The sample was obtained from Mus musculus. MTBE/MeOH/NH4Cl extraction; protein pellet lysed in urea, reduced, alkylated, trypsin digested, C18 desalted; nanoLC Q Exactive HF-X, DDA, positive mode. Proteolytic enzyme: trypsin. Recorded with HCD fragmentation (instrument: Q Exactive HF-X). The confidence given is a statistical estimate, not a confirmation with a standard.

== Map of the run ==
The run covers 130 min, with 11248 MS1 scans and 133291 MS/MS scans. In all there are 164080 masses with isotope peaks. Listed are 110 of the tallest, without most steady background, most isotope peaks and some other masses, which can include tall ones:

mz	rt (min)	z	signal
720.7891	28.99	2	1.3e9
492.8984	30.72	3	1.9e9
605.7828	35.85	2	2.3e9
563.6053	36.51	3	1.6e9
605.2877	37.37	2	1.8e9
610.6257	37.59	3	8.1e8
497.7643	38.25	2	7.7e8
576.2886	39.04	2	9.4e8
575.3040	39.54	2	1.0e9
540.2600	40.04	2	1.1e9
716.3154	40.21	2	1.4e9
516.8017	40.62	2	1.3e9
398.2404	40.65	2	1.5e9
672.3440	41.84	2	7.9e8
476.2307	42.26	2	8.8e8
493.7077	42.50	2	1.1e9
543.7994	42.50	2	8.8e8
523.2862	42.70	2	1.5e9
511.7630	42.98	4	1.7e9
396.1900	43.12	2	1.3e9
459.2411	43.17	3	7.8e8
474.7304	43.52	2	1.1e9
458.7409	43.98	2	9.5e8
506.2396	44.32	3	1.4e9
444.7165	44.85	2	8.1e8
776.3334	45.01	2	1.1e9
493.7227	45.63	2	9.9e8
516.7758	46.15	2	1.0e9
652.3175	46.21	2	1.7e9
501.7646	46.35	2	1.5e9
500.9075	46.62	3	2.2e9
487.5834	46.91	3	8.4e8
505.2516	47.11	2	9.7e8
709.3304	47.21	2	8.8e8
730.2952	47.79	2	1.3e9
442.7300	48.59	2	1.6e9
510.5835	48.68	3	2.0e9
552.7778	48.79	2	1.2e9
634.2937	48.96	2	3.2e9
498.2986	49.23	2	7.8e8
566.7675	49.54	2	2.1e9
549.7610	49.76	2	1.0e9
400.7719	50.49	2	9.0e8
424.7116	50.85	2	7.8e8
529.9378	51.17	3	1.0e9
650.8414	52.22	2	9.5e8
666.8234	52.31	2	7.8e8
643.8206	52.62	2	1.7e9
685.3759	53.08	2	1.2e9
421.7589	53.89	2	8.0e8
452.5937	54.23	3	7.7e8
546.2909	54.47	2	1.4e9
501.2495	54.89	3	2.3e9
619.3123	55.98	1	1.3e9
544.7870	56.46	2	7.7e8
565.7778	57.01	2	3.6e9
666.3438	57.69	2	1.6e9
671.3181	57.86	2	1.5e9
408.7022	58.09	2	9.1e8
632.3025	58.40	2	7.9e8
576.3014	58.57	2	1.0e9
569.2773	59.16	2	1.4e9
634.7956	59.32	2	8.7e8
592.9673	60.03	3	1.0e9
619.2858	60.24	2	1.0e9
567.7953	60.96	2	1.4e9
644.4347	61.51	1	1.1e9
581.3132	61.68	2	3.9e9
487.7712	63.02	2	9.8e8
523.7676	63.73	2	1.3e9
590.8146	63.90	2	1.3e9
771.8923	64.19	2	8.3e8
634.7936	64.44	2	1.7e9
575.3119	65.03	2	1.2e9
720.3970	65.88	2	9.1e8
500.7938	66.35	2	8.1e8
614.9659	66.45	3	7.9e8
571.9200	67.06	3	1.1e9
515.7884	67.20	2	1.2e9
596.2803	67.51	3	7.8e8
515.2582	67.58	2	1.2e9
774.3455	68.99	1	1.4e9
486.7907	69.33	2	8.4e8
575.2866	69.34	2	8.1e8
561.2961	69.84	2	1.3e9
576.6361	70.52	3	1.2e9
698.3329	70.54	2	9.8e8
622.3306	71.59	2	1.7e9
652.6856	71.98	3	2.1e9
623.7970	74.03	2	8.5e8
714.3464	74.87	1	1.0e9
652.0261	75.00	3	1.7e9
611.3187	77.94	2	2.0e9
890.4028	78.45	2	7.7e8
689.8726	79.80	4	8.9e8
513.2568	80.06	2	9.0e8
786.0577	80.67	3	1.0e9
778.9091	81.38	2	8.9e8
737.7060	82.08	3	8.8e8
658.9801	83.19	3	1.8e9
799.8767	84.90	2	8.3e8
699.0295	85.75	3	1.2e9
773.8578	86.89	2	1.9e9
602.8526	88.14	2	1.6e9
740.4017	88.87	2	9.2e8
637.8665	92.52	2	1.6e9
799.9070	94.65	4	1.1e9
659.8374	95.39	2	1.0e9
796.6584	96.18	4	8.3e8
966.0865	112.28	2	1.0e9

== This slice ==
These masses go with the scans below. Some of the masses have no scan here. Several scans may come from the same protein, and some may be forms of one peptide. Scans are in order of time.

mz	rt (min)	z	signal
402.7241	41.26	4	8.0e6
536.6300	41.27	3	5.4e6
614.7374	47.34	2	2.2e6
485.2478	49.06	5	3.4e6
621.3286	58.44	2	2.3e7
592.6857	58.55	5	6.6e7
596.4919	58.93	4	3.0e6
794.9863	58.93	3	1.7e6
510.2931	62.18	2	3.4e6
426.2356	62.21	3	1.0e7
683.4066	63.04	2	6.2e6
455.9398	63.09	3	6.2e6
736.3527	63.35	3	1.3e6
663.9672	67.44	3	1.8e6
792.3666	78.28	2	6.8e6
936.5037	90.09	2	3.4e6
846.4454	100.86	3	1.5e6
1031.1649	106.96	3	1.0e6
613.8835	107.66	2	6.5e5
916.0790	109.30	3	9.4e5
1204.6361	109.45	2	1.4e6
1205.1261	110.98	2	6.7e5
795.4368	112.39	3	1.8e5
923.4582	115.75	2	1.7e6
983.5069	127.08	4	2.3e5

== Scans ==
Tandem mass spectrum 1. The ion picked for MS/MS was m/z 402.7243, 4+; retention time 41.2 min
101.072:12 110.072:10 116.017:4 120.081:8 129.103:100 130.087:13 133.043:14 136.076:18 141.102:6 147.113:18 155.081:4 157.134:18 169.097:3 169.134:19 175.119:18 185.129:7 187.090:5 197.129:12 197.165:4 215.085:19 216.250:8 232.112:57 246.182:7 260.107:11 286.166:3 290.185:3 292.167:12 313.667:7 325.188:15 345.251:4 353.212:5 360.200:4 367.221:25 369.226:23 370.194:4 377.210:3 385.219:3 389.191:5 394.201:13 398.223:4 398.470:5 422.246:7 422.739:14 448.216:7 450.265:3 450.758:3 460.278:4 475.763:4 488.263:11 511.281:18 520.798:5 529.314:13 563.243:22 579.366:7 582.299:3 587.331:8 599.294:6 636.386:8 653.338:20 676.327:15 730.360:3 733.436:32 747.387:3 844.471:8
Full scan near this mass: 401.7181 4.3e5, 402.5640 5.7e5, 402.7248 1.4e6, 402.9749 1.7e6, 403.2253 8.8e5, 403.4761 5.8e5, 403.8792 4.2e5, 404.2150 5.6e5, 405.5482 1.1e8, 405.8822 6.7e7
First choice: C(+57.02)VYKPVQPGPHVVK
Probability: 0.99
Also possible: none in contention
Protein: Filamin-B (Flnb, Q80X90)
Peak labels: y_1 (147.113), y_2 (246.182), y_3 (345.251), y_5 (579.366), y_5^2 (290.185), y_6 (636.386), y_7 (733.436), y_7^2 (367.221), y_10^2 (529.314), y_10^3 (353.212), y_12^3 (450.265), b_2 (260.107), b_6 (747.387), y_1-18 (129.103), y_1-17 (130.087), y_8-17 (844.471), y_8-17^2 (422.739), y_10-17^2 (520.798), b_6-17 (730.360), a_1 (133.043), a_2 (232.112), prec-18^4 (398.223), prec-17^4 (398.470), int(PVQ) (325.188), int(PGPH) (389.191), int(PGPHV) (488.263), int(PGPHVV) (587.331), immonium Q (101.072), immonium H (110.072), immonium Y (136.076)

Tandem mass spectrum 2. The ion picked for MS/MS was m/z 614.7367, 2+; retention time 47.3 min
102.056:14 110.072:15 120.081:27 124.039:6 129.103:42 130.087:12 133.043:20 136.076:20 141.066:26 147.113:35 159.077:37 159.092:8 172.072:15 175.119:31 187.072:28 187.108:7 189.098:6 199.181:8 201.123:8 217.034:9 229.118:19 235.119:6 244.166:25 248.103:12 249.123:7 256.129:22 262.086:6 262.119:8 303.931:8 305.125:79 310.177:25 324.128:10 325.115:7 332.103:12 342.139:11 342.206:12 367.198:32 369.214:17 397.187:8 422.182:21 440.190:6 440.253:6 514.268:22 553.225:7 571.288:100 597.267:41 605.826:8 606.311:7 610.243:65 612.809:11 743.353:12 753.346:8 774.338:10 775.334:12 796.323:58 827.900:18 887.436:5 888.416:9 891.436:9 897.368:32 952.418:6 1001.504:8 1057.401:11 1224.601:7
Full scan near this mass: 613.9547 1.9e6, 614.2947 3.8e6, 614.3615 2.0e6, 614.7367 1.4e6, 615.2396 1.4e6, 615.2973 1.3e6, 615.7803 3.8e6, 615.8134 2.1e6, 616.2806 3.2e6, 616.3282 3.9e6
First choice: GNC(+57.02)TWGMSC(+57.02)R
Probability: 0.99
Also possible: none in contention
Protein: Zinc finger CCCH domain-containing protein 18 (Zc3h18, Q0P678)
Peak labels: y_1 (175.119), y_3 (422.182), y_4 (553.225), y_5 (610.243), y_6 (796.323), y_7 (897.368), y_8 (1057.401), b_2 (172.072), b_3 (332.103), immonium C(cam) (133.043), immonium W (159.092)

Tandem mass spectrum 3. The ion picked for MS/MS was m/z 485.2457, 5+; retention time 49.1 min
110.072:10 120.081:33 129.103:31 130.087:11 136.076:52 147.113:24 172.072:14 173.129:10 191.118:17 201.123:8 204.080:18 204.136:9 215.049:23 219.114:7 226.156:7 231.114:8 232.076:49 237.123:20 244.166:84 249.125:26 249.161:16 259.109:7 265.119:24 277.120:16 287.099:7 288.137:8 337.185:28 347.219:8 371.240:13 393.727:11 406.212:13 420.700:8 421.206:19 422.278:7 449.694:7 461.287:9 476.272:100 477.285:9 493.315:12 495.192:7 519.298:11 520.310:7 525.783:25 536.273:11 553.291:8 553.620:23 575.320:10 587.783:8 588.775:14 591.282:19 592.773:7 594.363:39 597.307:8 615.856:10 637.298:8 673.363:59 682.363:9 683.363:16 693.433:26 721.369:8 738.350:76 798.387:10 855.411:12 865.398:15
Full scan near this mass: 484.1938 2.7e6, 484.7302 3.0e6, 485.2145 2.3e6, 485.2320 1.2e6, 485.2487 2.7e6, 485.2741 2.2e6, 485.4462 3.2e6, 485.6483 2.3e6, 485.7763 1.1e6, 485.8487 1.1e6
First choice: ATVHDNKDGTYAVTYIPDKTGR
Probability: 0.60
Also possible: none in contention
Protein: Filamin-B (Flnb, Q80X90), if the peptide is right
Peak labels: y_4 (461.287), y_6 (673.363), y_6^2 (337.185), y_7^2 (393.727), y_9^2 (525.783), y_10^2 (575.320), b_12^2 (637.298), y_12-18^2 (683.363), b_11-18^2 (592.773), a_3 (244.166), immonium H (110.072), immonium Y (136.076)
Probably mixed in: NGDYLC(+57.02)VK, 2+, precursor 484.73. Ions: y_1 (147.113), b_2 (172.072), b_3 (287.099), y_3 (406.212), y_4 (519.298), y_5 (682.363)

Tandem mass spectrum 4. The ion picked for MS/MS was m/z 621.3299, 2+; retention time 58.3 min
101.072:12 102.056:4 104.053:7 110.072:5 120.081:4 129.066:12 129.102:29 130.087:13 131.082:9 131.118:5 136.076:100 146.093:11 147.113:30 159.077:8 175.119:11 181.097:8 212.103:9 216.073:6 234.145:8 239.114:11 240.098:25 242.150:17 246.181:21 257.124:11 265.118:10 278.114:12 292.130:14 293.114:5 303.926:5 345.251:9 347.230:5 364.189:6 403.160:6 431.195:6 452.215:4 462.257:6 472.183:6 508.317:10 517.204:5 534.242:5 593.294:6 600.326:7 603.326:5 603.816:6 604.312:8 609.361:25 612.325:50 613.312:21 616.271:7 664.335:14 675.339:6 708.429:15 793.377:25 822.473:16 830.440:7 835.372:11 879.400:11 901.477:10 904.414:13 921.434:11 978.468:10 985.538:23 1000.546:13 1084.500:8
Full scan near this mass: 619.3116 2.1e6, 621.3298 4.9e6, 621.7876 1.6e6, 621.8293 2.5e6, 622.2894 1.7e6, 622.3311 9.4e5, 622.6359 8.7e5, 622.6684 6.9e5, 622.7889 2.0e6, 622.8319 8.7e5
First choice: QQYNVTYVVK
Probability: 0.99
Also possible: none in contention
Protein: Filamin-B (Flnb, Q80X90)
Peak labels: y_1 (147.113), y_2 (246.181), y_3 (345.251), y_4 (508.317), y_5 (609.361), y_6 (708.429), y_7 (822.473), y_8 (985.538), b_2 (257.124), y_1-18 (129.102), y_1-17 (130.087), b_2-18 (239.114), b_2-17 (240.098), b_3-17 (403.160), b_4-17 (517.204), b_5-17 (616.271), b_7-18 (879.400), b_8-18 (978.468), a_1 (101.072), prec-18^2 (612.325), int(TY) (265.118), int(YN) (278.114), int(QY) (292.130), int(VTY) (364.189), immonium Y (136.076)
Probably mixed in: SAYQEAMDISK, 2+, precursor 621.79. Ions: b_2 (159.077), y_2 (234.145), y_3 (347.230), y_4 (462.257), y_5 (593.294), y_6 (664.335), y_7 (793.377), y_8 (921.434), y_9 (1084.500)

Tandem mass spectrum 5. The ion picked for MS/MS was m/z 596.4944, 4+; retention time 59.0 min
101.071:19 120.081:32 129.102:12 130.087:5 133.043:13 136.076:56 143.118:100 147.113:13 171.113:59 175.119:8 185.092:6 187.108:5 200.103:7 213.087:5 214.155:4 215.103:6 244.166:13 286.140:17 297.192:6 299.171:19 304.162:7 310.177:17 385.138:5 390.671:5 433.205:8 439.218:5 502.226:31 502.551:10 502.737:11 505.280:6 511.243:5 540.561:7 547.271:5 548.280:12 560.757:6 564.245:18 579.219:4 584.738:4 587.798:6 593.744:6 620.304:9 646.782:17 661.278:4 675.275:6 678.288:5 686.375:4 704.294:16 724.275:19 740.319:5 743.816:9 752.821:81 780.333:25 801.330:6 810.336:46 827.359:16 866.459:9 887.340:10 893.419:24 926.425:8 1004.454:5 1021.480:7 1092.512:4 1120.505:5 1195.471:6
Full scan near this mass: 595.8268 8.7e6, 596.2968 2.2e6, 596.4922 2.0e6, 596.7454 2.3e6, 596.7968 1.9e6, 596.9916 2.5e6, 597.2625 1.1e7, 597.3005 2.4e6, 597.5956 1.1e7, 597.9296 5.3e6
First choice: VNHKEEDSC(+57.02)SYFYC(+57.02)MEER
Probability: 0.90
Also possible: none in contention
Protein: Murinoglobulin-1 (Mug1, P28665)
Peak labels: y_1 (175.119), y_2 (304.162), y_3 (433.205), y_4 (564.245), y_5 (724.275), y_6 (887.340), b_10^2 (593.744), b_11^2 (675.275), b_10-18^2 (584.738), immonium F (120.081), immonium C(cam) (133.043), immonium Y (136.076)
Probably mixed in: VAQLC(+57.02)DFNPK, 2+, precursor 596.30. Ions: y_1 (147.113), b_2 (171.113), y_2 (244.166), b_3 (299.171), y_4 (505.280), y_5 (620.304), y_6 (780.333), y_7 (893.419), y_8 (1021.480), y_9 (1092.512)

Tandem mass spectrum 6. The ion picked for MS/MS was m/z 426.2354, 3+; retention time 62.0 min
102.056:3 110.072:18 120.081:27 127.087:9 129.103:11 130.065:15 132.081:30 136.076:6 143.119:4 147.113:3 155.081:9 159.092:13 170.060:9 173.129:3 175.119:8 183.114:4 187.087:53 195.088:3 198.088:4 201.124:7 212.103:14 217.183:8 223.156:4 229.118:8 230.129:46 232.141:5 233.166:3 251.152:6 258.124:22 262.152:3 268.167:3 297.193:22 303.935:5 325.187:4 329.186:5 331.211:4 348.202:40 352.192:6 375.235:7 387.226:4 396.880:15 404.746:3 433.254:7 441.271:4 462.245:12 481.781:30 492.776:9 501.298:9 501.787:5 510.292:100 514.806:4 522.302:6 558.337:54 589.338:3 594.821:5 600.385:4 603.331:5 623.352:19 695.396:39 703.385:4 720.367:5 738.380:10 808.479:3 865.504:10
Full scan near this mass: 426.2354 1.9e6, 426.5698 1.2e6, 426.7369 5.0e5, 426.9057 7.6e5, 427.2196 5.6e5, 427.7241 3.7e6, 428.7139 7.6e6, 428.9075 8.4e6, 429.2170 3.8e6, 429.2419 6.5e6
First choice: AWGPGLHGGIVGR
Probability: 0.99
Also possible: none in contention
Protein: Filamin-B (Flnb, Q80X90)
Peak labels: y_1 (175.119), y_2 (232.141), y_3 (331.211), y_6 (558.337), y_7 (695.396), y_7^2 (348.202), y_8 (808.479), y_8^2 (404.746), y_9 (865.504), y_9^2 (433.254), y_10^2 (481.781), y_11^2 (510.292), y_12^2 (603.331), b_2 (258.124), y_12-17^2 (594.821), a_2 (230.129), int(GP-28) (127.087), int(GP) (155.081), int(HG) (195.088), int(GPG) (212.103), int(LH-28) (223.156), int(LH) (251.152), int(PGL) (268.167), int(GPGL) (325.187), int(PGLHG) (462.245), immonium H (110.072), immonium W (159.092)

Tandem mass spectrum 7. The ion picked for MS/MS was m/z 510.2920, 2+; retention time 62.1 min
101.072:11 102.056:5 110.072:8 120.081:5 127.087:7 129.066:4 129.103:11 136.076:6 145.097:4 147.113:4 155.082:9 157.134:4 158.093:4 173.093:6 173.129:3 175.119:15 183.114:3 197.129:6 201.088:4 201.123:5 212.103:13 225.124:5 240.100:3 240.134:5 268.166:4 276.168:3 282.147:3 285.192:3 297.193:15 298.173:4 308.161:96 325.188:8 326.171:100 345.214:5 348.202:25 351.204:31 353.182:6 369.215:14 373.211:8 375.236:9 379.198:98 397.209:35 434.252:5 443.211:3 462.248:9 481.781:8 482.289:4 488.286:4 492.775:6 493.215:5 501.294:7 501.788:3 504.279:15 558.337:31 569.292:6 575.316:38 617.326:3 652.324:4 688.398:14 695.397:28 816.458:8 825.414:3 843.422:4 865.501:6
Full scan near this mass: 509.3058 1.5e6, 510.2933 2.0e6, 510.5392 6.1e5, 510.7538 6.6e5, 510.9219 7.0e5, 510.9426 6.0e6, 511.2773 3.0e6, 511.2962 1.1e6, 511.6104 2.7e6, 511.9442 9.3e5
Against scan 6, the neutral mass is about 257.11 Da lighter. The two peak together, so the shorter may have broken off the longer in the ion source. Recurring here: that scan's y_1, y_6, y_7, y_7^2, y_9 and y_10^2.
First choice: GPGLHGGIVGR
Probability: 0.99
Also possible: none in contention
Protein: Filamin-B (Flnb, Q80X90)
Peak labels: y_1 (175.119), y_6 (558.337), y_7 (695.397), y_7^2 (348.202), y_9 (865.501), y_10^2 (481.781), b_2 (155.082), b_3 (212.103), b_4 (325.188), b_5 (462.248), y_1-17 (158.093), a_2 (127.087), a_4 (297.193), a_5 (434.252), int(PGL) (268.166), immonium H (110.072)

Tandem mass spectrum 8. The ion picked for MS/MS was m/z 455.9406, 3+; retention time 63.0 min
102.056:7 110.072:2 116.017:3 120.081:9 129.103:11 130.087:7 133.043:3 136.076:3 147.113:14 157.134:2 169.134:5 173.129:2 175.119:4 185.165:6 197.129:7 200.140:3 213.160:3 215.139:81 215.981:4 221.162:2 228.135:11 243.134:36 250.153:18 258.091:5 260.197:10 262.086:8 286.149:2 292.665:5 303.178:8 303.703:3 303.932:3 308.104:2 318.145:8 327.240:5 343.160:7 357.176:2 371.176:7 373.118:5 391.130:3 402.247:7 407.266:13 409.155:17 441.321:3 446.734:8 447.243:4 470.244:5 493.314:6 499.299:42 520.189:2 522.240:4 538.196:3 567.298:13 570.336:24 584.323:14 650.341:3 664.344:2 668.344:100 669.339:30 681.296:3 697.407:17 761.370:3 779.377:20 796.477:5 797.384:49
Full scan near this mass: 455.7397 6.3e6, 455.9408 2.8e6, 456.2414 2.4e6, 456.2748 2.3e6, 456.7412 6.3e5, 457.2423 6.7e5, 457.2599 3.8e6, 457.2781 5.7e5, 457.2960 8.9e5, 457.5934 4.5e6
First choice: KVVPC(+57.02)LVAPVAGR
Probability: 0.99
Also possible: none in contention
Protein: Filamin-B (Flnb, Q80X90)
Peak labels: y_1 (175.119), y_3 (303.178), y_4 (402.247), y_5 (499.299), y_5^2 (250.153), y_6 (570.336), b_3 (327.240), b_5 (584.323), b_5^2 (292.665), b_6 (697.407), b_7 (796.477), y_3-17 (286.149), b_4-17 (407.266), b_5-17 (567.298), int(VAG) (228.135), int(PC(+57.02)L) (371.176), int(VPC(+57.02)L) (470.244), immonium C(cam) (133.043)

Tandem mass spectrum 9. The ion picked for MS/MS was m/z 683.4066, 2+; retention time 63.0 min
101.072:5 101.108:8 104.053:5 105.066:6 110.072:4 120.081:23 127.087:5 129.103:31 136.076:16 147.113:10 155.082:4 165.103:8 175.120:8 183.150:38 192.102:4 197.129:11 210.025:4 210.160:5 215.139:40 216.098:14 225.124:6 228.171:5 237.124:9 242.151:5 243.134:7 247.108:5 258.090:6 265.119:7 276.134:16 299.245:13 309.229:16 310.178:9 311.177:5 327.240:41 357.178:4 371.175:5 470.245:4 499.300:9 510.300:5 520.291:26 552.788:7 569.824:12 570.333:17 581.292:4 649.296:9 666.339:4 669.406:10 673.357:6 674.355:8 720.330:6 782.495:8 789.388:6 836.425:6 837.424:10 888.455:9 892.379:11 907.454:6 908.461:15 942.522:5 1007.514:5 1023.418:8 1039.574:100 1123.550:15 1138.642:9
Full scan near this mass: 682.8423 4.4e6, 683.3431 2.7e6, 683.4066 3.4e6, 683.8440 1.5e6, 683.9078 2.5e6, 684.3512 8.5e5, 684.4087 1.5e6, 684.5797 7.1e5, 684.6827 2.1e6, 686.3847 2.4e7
The same neutral mass as scan 8, at another charge and at about the same time. The peaks in common include that scan's b_3, y_1, y_5 and y_6.
First choice: KVVPC(+57.02)LVAPVAGR
Probability: 0.99
Also possible: none in contention
Protein: Filamin-B (Flnb, Q80X90)
Peak labels: y_1 (175.120), y_5 (499.300), y_6 (570.333), y_7 (669.406), y_8 (782.495), y_9 (942.522), y_10 (1039.574), y_10^2 (520.291), y_11 (1138.642), y_11^2 (569.824), b_2 (228.171), b_3 (327.240), b_2-18 (210.160), b_3-18 (309.229), a_1 (101.108), a_3 (299.245), int(PC(+57.02)L) (371.175), int(VPC(+57.02)L) (470.245)

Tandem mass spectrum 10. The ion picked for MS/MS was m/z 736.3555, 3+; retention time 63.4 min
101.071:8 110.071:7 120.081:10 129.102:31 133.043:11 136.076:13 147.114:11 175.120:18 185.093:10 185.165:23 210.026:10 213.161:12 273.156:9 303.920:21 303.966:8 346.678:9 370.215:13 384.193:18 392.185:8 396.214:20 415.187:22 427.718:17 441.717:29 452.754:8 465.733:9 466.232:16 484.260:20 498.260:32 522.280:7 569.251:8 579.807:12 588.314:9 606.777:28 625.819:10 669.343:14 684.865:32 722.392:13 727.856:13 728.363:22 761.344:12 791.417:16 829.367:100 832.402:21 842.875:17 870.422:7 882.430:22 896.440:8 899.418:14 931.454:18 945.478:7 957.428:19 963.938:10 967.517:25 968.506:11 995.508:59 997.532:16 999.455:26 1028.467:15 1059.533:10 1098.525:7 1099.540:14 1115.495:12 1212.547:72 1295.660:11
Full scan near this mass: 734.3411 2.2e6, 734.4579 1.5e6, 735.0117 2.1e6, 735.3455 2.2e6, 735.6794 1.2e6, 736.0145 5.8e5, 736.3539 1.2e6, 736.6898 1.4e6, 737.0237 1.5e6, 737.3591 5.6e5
First choice: VPRPGSQC(+57.02)LPSAQPYC(+57.02)FSR
Probability: 0.99
Also possible: none in contention
Protein: Isoform 8 of Espin (Espn, Q9ET47-8) (or a close relative)
Peak labels: y_1 (175.120), y_4 (569.251), y_6 (829.367), y_6^2 (415.187), y_7 (957.428), y_8 (1028.467), y_9 (1115.495), y_10 (1212.547), y_10^2 (606.777), b_7 (722.392), b_8 (882.430), b_8^2 (441.717), b_9 (995.508), b_9^2 (498.260), b_12^2 (625.819), a_9 (967.517), int(PS) (185.093), immonium Q (101.071), immonium F (120.081), immonium C(cam) (133.043), immonium Y (136.076)

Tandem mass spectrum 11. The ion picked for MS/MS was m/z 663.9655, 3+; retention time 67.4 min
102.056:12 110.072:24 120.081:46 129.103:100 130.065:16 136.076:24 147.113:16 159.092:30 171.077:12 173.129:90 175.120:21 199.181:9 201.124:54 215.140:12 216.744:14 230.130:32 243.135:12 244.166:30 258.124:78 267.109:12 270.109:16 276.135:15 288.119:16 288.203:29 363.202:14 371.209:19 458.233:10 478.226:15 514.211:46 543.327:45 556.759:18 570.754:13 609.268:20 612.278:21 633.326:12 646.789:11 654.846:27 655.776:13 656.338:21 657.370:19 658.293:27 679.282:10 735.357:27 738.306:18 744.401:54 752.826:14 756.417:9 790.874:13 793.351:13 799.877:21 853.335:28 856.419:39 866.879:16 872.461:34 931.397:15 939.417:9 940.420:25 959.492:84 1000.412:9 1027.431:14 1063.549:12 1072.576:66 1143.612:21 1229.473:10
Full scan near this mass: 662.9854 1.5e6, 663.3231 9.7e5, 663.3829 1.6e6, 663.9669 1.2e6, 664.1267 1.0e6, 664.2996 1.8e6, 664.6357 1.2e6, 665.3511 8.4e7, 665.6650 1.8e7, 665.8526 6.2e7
First choice: KEDIFKDNFDEMDTSR
Probability: 0.99
Also possible: none in contention
Protein: Tubulin gamma-1 chain (Tubg1, P83887)
Peak labels: y_1 (175.120), y_3 (363.202), y_4 (478.226), y_5 (609.268), y_6 (738.306), y_7 (853.335), y_8 (1000.412), y_10 (1229.473), y_11^2 (679.282), y_12^2 (752.826), y_14^2 (866.879), y_15^2 (931.397), b_5 (633.326), b_6-17 (744.401), prec-17^3 (658.293), immonium E (102.056), immonium F (120.081)

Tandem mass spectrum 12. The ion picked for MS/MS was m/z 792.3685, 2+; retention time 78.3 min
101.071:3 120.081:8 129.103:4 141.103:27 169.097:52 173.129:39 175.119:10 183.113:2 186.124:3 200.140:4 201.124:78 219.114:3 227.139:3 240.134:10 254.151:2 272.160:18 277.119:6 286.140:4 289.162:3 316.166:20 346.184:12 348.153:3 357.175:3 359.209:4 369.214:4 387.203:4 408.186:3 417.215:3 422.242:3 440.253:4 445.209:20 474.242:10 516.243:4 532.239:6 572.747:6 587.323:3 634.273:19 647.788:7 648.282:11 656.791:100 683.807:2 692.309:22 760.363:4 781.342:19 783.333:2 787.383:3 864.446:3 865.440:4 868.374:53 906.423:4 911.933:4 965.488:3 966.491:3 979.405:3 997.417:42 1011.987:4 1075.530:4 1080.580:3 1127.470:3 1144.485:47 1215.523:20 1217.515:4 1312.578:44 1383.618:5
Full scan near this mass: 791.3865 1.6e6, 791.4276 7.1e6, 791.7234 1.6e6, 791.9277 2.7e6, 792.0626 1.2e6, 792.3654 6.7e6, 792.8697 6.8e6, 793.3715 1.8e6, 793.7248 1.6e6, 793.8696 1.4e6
First choice: SLAPAFESFC(+57.02)QGNR
Probability: 0.99
Also possible: none in contention
Protein: D-glutamate cyclase, mitochondrial (Dglucy, Q8BH86)
Peak labels: y_1 (175.119), y_2 (289.162), y_3 (346.184), y_4 (474.242), y_5 (634.273), y_6 (781.342), y_7 (868.374), y_8 (997.417), y_9 (1144.485), y_9^2 (572.747), y_10 (1215.523), y_11 (1312.578), y_11^2 (656.791), y_12 (1383.618), y_12^2 (692.309), b_2 (201.124), b_3 (272.160), b_4 (369.214), b_5 (440.253), b_6 (587.323), y_8-18 (979.405), y_11-18^2 (647.788), y_11-17^2 (648.282), b_2-18 (183.113), b_3-18 (254.151), b_5-18 (422.242), a_2 (173.129), int(AP-28) (141.103), int(AP) (169.097), int(AF) (219.114), int(APA) (240.134), int(FE) (277.119), int(PAF) (316.166), int(AFE) (348.153), int(APAF) (387.203), int(PAFE) (445.209), int(PAFES) (532.239), immonium Q (101.071), immonium F (120.081)

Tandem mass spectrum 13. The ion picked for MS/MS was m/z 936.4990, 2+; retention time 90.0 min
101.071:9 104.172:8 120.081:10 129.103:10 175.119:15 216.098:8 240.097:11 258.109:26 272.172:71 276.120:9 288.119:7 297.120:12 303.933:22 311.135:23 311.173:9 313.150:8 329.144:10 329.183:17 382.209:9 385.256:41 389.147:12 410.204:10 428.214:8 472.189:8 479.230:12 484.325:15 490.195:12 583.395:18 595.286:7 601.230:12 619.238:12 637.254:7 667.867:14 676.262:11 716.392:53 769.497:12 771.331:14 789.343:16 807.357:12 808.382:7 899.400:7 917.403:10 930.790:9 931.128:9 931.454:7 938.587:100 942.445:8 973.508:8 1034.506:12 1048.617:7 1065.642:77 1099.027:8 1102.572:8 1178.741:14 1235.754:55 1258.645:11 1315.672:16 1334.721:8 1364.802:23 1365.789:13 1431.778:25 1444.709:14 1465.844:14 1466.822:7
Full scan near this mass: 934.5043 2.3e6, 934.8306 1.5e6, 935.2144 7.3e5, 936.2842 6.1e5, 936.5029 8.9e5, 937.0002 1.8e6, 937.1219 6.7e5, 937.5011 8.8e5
First choice: TSSMTEGLQPASVVVLPR
Probability: 0.99
Also possible: none in contention
Protein: D-glutamate cyclase, mitochondrial (Dglucy, Q8BH86)
Peak labels: y_1 (175.119), y_2 (272.172), y_3 (385.256), y_4 (484.325), y_5 (583.395), y_7 (769.497), y_10 (1065.642), y_11 (1178.741), y_12 (1235.754), y_13 (1364.802), y_14 (1465.844), b_3 (276.120), b_6 (637.254), b_8 (807.357), y_10-17 (1048.617), b_3-18 (258.109), b_4-18 (389.147), b_5-18 (490.195), b_6-18 (619.238), b_7-18 (676.262), b_8-18 (789.343), b_9-18 (917.403), int(TEG) (288.119), int(EGLQ) (428.214), immonium Q (101.071)

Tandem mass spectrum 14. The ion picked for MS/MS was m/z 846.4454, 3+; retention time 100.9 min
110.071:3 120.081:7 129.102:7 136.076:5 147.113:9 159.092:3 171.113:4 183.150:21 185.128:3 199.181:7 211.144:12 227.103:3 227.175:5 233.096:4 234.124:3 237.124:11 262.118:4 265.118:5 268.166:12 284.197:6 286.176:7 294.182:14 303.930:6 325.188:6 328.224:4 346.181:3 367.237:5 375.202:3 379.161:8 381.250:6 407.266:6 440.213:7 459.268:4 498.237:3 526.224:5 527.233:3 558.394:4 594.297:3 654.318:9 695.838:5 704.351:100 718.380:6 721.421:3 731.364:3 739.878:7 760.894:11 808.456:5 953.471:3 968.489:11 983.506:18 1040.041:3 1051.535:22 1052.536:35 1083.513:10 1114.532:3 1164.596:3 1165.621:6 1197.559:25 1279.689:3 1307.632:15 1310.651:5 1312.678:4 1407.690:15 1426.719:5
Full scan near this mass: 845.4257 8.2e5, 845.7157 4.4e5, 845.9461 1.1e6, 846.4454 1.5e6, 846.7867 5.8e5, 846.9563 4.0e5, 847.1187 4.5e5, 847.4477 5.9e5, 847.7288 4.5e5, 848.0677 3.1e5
First choice: IITMLPSSMNAVEVYSGAN(+0.98)GILKK
Probability: 0.60
Also possible: none in contention
Protein: 3-hydroxyisobutyrate dehydrogenase, mitochondrial (Hibadh, Q99L13), if the peptide is right
Peak labels: y_1 (147.113), y_5 (558.394), y_12 (1279.689), y_19^2 (983.506), y_20^2 (1040.041), b_2 (227.175), b_3 (328.224), b_4 (459.268), y_1-18 (129.102), a_2 (199.181), immonium Y (136.076)

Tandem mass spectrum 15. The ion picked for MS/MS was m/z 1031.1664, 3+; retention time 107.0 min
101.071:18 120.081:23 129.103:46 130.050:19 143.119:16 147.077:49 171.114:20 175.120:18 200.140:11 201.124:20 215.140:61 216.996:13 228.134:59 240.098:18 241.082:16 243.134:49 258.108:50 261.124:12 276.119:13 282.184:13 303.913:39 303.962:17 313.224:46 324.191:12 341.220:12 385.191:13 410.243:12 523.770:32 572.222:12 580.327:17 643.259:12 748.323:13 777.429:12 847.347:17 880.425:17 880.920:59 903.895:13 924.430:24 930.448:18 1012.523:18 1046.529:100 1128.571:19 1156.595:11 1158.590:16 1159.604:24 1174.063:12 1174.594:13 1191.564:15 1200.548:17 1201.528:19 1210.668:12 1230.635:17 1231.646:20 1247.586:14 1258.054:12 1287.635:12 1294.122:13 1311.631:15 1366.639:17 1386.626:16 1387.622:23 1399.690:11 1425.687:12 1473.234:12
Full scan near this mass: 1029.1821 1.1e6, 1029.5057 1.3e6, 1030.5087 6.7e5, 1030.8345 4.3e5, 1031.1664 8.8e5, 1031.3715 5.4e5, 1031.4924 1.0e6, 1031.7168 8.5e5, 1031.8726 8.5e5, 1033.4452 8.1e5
First choice: EIVQQLIDEYHAATRPDYISWGTQEQ picked at isotope +1
Probability: 0.30
Also possible: EIVQQ(+0.98)LIDEYHAATRPDYISWGTQEQ 0.05
Protein: Tubulin gamma-1 chain (Tubg1, P83887), if the peptide is right
Peak labels for the leading candidate: y_1 (147.077), y_2 (276.119), y_6 (748.323), y_16^2 (930.448), b_2 (243.134), b_19^2 (1128.571), y_1-17 (130.050), y_2-18 (258.108), y_23-17^2 (1366.639), b_3-18 (324.191), b_24-17^2 (1399.690), a_2 (215.140), int(IVQ) (341.220), immonium Q (101.071)

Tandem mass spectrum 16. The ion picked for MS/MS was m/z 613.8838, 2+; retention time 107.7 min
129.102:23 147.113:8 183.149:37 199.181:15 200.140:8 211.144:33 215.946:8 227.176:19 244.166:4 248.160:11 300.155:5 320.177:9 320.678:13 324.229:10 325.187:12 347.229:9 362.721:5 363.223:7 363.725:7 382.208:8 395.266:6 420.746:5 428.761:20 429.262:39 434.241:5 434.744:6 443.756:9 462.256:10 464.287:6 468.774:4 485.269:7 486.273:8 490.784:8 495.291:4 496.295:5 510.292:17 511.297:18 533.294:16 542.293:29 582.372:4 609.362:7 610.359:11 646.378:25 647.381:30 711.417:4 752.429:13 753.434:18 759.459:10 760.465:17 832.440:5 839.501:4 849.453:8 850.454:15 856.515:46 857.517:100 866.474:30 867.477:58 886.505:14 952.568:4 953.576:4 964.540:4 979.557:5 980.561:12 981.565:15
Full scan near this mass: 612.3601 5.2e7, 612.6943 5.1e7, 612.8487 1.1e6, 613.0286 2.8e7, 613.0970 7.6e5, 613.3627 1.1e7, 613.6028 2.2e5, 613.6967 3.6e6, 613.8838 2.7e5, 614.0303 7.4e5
First choice: KERPQLVKTK
Probability: 0.80
Also possible: none in contention
Protein: HSR domain-containing protein (Q3TZR7), if the peptide is right
Peak labels: y_1 (147.113), y_2 (248.160), b_4 (511.297), b_5^2 (320.177), b_6 (752.429), y_1-18 (129.102)
Probably mixed in: KEGGLGPLNIPLLADVTK, 3+, precursor 612.36. Ions: y_3 (347.229), y_4 (462.256), b_5 (485.269), y_5 (533.294), b_6 (542.293), y_6 (646.378), y_7 (759.459), y_8 (856.515), b_9 (866.474), b_10 (979.557)

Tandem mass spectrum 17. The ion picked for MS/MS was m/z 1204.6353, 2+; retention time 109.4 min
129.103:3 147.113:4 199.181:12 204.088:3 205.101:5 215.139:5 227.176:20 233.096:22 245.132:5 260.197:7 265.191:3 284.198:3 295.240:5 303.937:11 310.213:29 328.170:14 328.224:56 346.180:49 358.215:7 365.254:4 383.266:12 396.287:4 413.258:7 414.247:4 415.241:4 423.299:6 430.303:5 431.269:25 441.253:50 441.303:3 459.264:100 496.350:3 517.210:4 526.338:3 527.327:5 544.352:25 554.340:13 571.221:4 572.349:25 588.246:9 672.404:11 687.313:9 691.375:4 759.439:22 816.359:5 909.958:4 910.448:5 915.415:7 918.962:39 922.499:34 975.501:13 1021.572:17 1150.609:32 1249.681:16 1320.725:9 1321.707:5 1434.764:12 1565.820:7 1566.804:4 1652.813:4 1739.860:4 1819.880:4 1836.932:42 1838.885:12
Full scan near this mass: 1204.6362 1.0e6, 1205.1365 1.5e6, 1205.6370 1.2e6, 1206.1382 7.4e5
First choice: IITMLPSSMNAVEVYSGANGILK
Probability: 0.99
Also possible: none in contention
Protein: 3-hydroxyisobutyrate dehydrogenase, mitochondrial (Hibadh, Q99L13)
Peak labels: y_1 (147.113), y_2 (260.197), y_4 (430.303), y_5 (544.352), y_7 (672.404), y_8 (759.439), y_9 (922.499), y_10 (1021.572), y_11 (1150.609), y_12 (1249.681), y_13 (1320.725), y_14 (1434.764), y_15 (1565.820), y_17 (1739.860), y_18 (1836.932), y_18^2 (918.962), y_19^2 (975.501), b_2 (227.176), b_3 (328.224), b_4 (459.264), b_5 (572.349), y_1-18 (129.103), y_5-17 (527.327), y_18-17 (1819.880), y_18-18^2 (909.958), y_18-17^2 (910.448), b_3-18 (310.213), b_4-18 (441.253), b_5-18 (554.340), a_2 (199.181), a_4 (431.269), int(TM-28) (205.101), int(IT) (215.139), int(TM) (233.096), int(ML) (245.132), int(GIL) (284.198), int(ITM-18) (328.170), int(ITM) (346.180), int(PSSMN) (517.210), int(PSSMNA) (588.246)

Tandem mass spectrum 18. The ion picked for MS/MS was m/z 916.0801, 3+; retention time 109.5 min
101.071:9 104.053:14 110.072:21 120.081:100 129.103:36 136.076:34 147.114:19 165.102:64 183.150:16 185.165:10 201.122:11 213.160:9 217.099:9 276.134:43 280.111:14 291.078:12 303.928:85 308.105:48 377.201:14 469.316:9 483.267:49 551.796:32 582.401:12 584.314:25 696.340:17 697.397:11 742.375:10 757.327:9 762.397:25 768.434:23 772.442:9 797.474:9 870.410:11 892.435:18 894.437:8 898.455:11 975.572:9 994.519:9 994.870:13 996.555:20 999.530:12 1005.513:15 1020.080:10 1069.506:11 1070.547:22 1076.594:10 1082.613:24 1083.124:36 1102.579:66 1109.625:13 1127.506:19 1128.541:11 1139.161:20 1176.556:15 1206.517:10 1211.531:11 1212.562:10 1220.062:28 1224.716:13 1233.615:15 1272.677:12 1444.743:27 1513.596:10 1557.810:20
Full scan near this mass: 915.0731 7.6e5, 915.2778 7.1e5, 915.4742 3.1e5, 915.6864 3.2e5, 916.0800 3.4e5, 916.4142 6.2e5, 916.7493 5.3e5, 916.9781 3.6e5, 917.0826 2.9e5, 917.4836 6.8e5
First choice: FC(+57.02)SVDSGLHSYMEMPLEC(+57.02)ILTEK
Probability: 0.90
Also possible: none in contention
Protein: Hepatocyte growth factor receptor (Met, P16056)
Peak labels: y_1 (147.114), y_3 (377.201), y_7 (892.435), y_8 (1005.513), y_9 (1102.579), y_9^2 (551.796), y_10 (1233.615), y_18^2 (1069.506), y_20^2 (1176.556), y_21^2 (1220.062), b_2 (308.105), b_13 (1513.596), y_1-18 (129.103), y_21-17^2 (1211.531), a_2 (280.111), immonium M (104.053), immonium H (110.072), immonium F (120.081), immonium Y (136.076)
Probably mixed in: FQIGDYLDIAITPPNR, 2+, precursor 916.98. Ions: b_2 (276.134), y_4 (483.267), y_5 (584.314), y_6 (697.397), y_7 (768.434), y_10 (1109.625), y_13 (1444.743)

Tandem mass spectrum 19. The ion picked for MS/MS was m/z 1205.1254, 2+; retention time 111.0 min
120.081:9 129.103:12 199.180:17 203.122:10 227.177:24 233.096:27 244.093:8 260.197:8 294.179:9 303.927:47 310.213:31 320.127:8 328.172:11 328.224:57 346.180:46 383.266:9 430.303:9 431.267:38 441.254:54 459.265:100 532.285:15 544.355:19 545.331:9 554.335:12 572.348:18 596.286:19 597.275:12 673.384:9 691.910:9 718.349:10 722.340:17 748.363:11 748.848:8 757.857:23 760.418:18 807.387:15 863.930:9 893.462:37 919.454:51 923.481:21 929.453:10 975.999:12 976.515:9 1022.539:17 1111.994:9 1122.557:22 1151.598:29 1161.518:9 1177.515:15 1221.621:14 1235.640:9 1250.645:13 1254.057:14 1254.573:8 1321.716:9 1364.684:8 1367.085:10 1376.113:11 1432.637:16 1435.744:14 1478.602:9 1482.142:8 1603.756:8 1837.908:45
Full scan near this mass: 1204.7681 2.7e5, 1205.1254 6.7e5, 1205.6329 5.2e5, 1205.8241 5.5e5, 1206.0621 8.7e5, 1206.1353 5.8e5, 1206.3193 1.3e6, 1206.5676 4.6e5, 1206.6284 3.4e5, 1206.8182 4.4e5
Against scan 17, the neutral mass is about 0.98 Da heavier. Shared peaks include that scan's b_2, b_3, b_4, b_5, y_2 and y_4. Shifted by that mass: that scan's y_5 to 545.331, y_7 to 673.384, y_8 to 760.418, y_9 to 923.481, y_10 to 1022.539.
First choice: IITMLPSSMNAVEVYSGAN(+0.98)GILK
Probability: 0.95
Also possible: none in contention
Protein: 3-hydroxyisobutyrate dehydrogenase, mitochondrial (Hibadh, Q99L13)
Peak labels: y_2 (260.197), y_4 (430.303), y_5 (545.331), y_7 (673.384), y_8 (760.418), y_9 (923.481), y_10 (1022.539), y_11 (1151.598), y_12 (1250.645), y_13 (1321.716), y_14 (1435.744), y_18 (1837.908), y_18^2 (919.454), y_19^2 (975.999), b_2 (227.177), b_3 (328.224), b_4 (459.265), b_5 (572.348), y_1-18 (129.103), b_3-18 (310.213), b_4-18 (441.254), b_5-18 (554.335), a_2 (199.180), a_4 (431.267), a_5 (544.355), int(TM) (233.096), int(GAN(+0.98)) (244.093), int(ITM-18) (328.172), int(ITM) (346.180)

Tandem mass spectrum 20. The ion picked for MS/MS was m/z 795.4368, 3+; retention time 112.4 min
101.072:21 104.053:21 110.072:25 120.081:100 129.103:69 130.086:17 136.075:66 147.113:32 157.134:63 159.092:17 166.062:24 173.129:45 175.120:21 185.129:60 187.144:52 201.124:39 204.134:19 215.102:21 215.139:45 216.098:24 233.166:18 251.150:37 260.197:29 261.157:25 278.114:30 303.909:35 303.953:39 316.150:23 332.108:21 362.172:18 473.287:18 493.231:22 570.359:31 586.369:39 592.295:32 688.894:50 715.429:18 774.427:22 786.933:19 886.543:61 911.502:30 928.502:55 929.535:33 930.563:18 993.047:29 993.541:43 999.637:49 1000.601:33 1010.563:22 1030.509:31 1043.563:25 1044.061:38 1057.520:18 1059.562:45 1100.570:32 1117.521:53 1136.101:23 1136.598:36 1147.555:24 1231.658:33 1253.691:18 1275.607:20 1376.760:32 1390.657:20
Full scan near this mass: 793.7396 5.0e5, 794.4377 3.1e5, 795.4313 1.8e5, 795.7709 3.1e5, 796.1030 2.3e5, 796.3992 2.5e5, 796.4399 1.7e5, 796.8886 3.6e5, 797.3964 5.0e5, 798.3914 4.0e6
First choice: IANTYNLIEVDKYVNNFILK
Probability: 0.99
Also possible: none in contention
Protein: Kelch-like protein 9 (Klhl9, Q6ZPT1)
Peak labels: y_1 (147.113), y_2 (260.197), y_3^2 (187.144), y_8 (1010.563), y_10 (1253.691), y_15^2 (911.502), y_16^2 (993.047), y_17^2 (1043.563), y_19^2 (1136.101), b_2 (185.129), y_1-18 (129.103), y_1-17 (130.086), y_8-17 (993.541), a_2 (157.134), immonium F (120.081), immonium Y (136.075), y_17^2+i (1044.061), y_19^2+i (1136.598)

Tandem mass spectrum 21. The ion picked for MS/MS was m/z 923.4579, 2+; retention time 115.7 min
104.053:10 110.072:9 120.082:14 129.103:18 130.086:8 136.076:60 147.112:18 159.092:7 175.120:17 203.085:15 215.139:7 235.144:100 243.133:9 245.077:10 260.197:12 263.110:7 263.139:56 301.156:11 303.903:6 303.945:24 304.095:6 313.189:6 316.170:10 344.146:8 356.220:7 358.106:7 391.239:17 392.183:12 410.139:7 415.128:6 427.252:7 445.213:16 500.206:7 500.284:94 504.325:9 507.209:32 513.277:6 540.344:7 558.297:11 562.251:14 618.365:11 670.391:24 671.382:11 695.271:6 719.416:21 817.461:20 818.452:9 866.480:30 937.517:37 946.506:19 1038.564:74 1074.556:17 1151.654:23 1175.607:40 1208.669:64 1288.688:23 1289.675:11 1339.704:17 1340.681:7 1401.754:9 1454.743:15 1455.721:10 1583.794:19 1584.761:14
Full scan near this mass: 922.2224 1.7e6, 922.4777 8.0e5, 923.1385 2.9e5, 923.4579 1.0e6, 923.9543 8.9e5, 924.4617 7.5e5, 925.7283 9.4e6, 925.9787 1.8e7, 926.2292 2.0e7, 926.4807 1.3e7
First choice: YVEDMGLTAFTNLMIK
Probability: 0.99
Also possible: none in contention
Protein: Murinoglobulin-1 (Mug1, P28665)
Peak labels: y_1 (147.112), y_2 (260.197), y_3 (391.239), y_4 (504.325), y_5 (618.365), y_6 (719.416), y_7 (866.480), y_8 (937.517), y_9 (1038.564), y_10 (1151.654), y_11 (1208.669), y_12 (1339.704), y_13 (1454.743), y_14 (1583.794), b_2 (263.139), b_3 (392.183), b_4 (507.209), b_6 (695.271), y_1-18 (129.103), y_1-17 (130.086), a_2 (235.144), int(LT) (215.139), int(ED) (245.077), int(DMG) (304.095), int(VED) (344.146), immonium M (104.053), immonium F (120.082), immonium Y (136.076)
Probably mixed in: MALELLTQEFGIPVER, 2+, precursor 923.49. Ions: y_1 (175.120), b_2 (203.085), b_3 (316.170), b_4 (445.213), y_4 (500.284), b_5 (558.297), y_6 (670.391), b_6 (671.382), y_7 (817.461), y_8 (946.506), y_9 (1074.556), y_10 (1175.607), y_11 (1288.688)

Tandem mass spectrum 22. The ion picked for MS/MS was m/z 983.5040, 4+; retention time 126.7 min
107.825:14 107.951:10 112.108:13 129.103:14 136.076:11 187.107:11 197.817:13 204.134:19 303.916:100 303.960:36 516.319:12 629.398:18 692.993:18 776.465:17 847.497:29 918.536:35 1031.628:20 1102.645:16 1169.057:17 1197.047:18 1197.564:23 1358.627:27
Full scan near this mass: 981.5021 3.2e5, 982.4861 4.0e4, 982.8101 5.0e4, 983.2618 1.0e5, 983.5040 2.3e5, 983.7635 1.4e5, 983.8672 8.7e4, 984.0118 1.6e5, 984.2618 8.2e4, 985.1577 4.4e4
First choice: SVLVTTGFPTHFN(+0.98)HEPPEETDGPPGAIALAAFLQALGK
Probability: 0.50
Also possible: SVLVTTGFPTHFNHEPPEETDGPPGAIALAAFLQALGK picked at isotope +1 0.10
The extra dalton could be deamidation or an isotope peak.
Protein: D-glutamate cyclase, mitochondrial (Dglucy, Q8BH86), if the peptide is right
Peak labels for the leading candidate: y_2 (204.134), y_5 (516.319), y_6 (629.398), y_7 (776.465), y_8 (847.497), y_9 (918.536), y_10 (1031.628), y_11 (1102.645), b_2 (187.107), b_21^2 (1169.057), b_22^2 (1197.564), b_26^2 (1358.627), y_1-18 (129.103)

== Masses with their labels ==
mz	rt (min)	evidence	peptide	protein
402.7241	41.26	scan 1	C(+57.02)VYKPVQPGPHVVK	Flnb
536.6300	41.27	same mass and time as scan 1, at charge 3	C(+57.02)VYKPVQPGPHVVK	Flnb
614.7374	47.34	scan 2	GNC(+57.02)TWGMSC(+57.02)R	Zc3h18
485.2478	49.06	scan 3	ATVHDNKDGTYAVTYIPDKTGR (uncertain)	Flnb, if the peptide is right
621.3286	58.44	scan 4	QQYNVTYVVK	Flnb
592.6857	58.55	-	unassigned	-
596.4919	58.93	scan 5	VNHKEEDSC(+57.02)SYFYC(+57.02)MEER	Mug1
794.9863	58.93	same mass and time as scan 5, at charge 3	VNHKEEDSC(+57.02)SYFYC(+57.02)MEER	Mug1
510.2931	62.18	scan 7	GPGLHGGIVGR	Flnb
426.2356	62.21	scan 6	AWGPGLHGGIVGR	Flnb
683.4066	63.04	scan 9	KVVPC(+57.02)LVAPVAGR	Flnb
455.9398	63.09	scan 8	KVVPC(+57.02)LVAPVAGR	Flnb
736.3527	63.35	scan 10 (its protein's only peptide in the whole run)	VPRPGSQC(+57.02)LPSAQPYC(+57.02)FSR	Espn (or a close relative) (rests on one peptide)
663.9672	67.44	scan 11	KEDIFKDNFDEMDTSR	Tubg1
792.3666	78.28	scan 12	SLAPAFESFC(+57.02)QGNR	Dglucy
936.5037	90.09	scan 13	TSSMTEGLQPASVVVLPR	Dglucy
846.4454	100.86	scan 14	IITMLPSSMNAVEVYSGAN(+0.98)GILKK (uncertain)	Hibadh, if the peptide is right
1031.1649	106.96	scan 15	EIVQQLIDEYHAATRPDYISWGTQEQ picked at isotope +1 (only a guess)	Tubg1, if the peptide is right
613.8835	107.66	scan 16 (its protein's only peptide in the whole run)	KERPQLVKTK (uncertain)	HSR domain-containing protein (Q3TZR7), if the peptide is right (rests on one peptide)
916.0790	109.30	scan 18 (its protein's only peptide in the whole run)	FC(+57.02)SVDSGLHSYMEMPLEC(+57.02)ILTEK	Met (rests on one peptide)
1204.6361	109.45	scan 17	IITMLPSSMNAVEVYSGANGILK	Hibadh
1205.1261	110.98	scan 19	IITMLPSSMNAVEVYSGAN(+0.98)GILK	Hibadh
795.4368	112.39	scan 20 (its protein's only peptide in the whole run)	IANTYNLIEVDKYVNNFILK	Klhl9 (rests on one peptide)
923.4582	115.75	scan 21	YVEDMGLTAFTNLMIK	Mug1
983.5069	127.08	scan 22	SVLVTTGFPTHFN(+0.98)HEPPEETDGPPGAIALAAFLQALGK (uncertain)	Dglucy, if the peptide is right

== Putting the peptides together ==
- Scans 1, 4, 6, 7, 8 and 9: 5 peptides of Filamin-B (Flnb, Q80X90). These scans cover residues 416-429, 554-566, 987-999 and 2567-2576 of its 2602 residues. Scan 3 may belong here too.
- Scans 5 and 21: 2 peptides of Murinoglobulin-1 (Mug1, P28665). These scans cover residues 413-430 and 660-675 of its 1476 residues.
- Scans 12 and 13: 2 peptides of D-glutamate cyclase, mitochondrial (Dglucy, Q8BH86). These scans cover residues 27-58 of its 617 residues. Scan 22 may belong here too.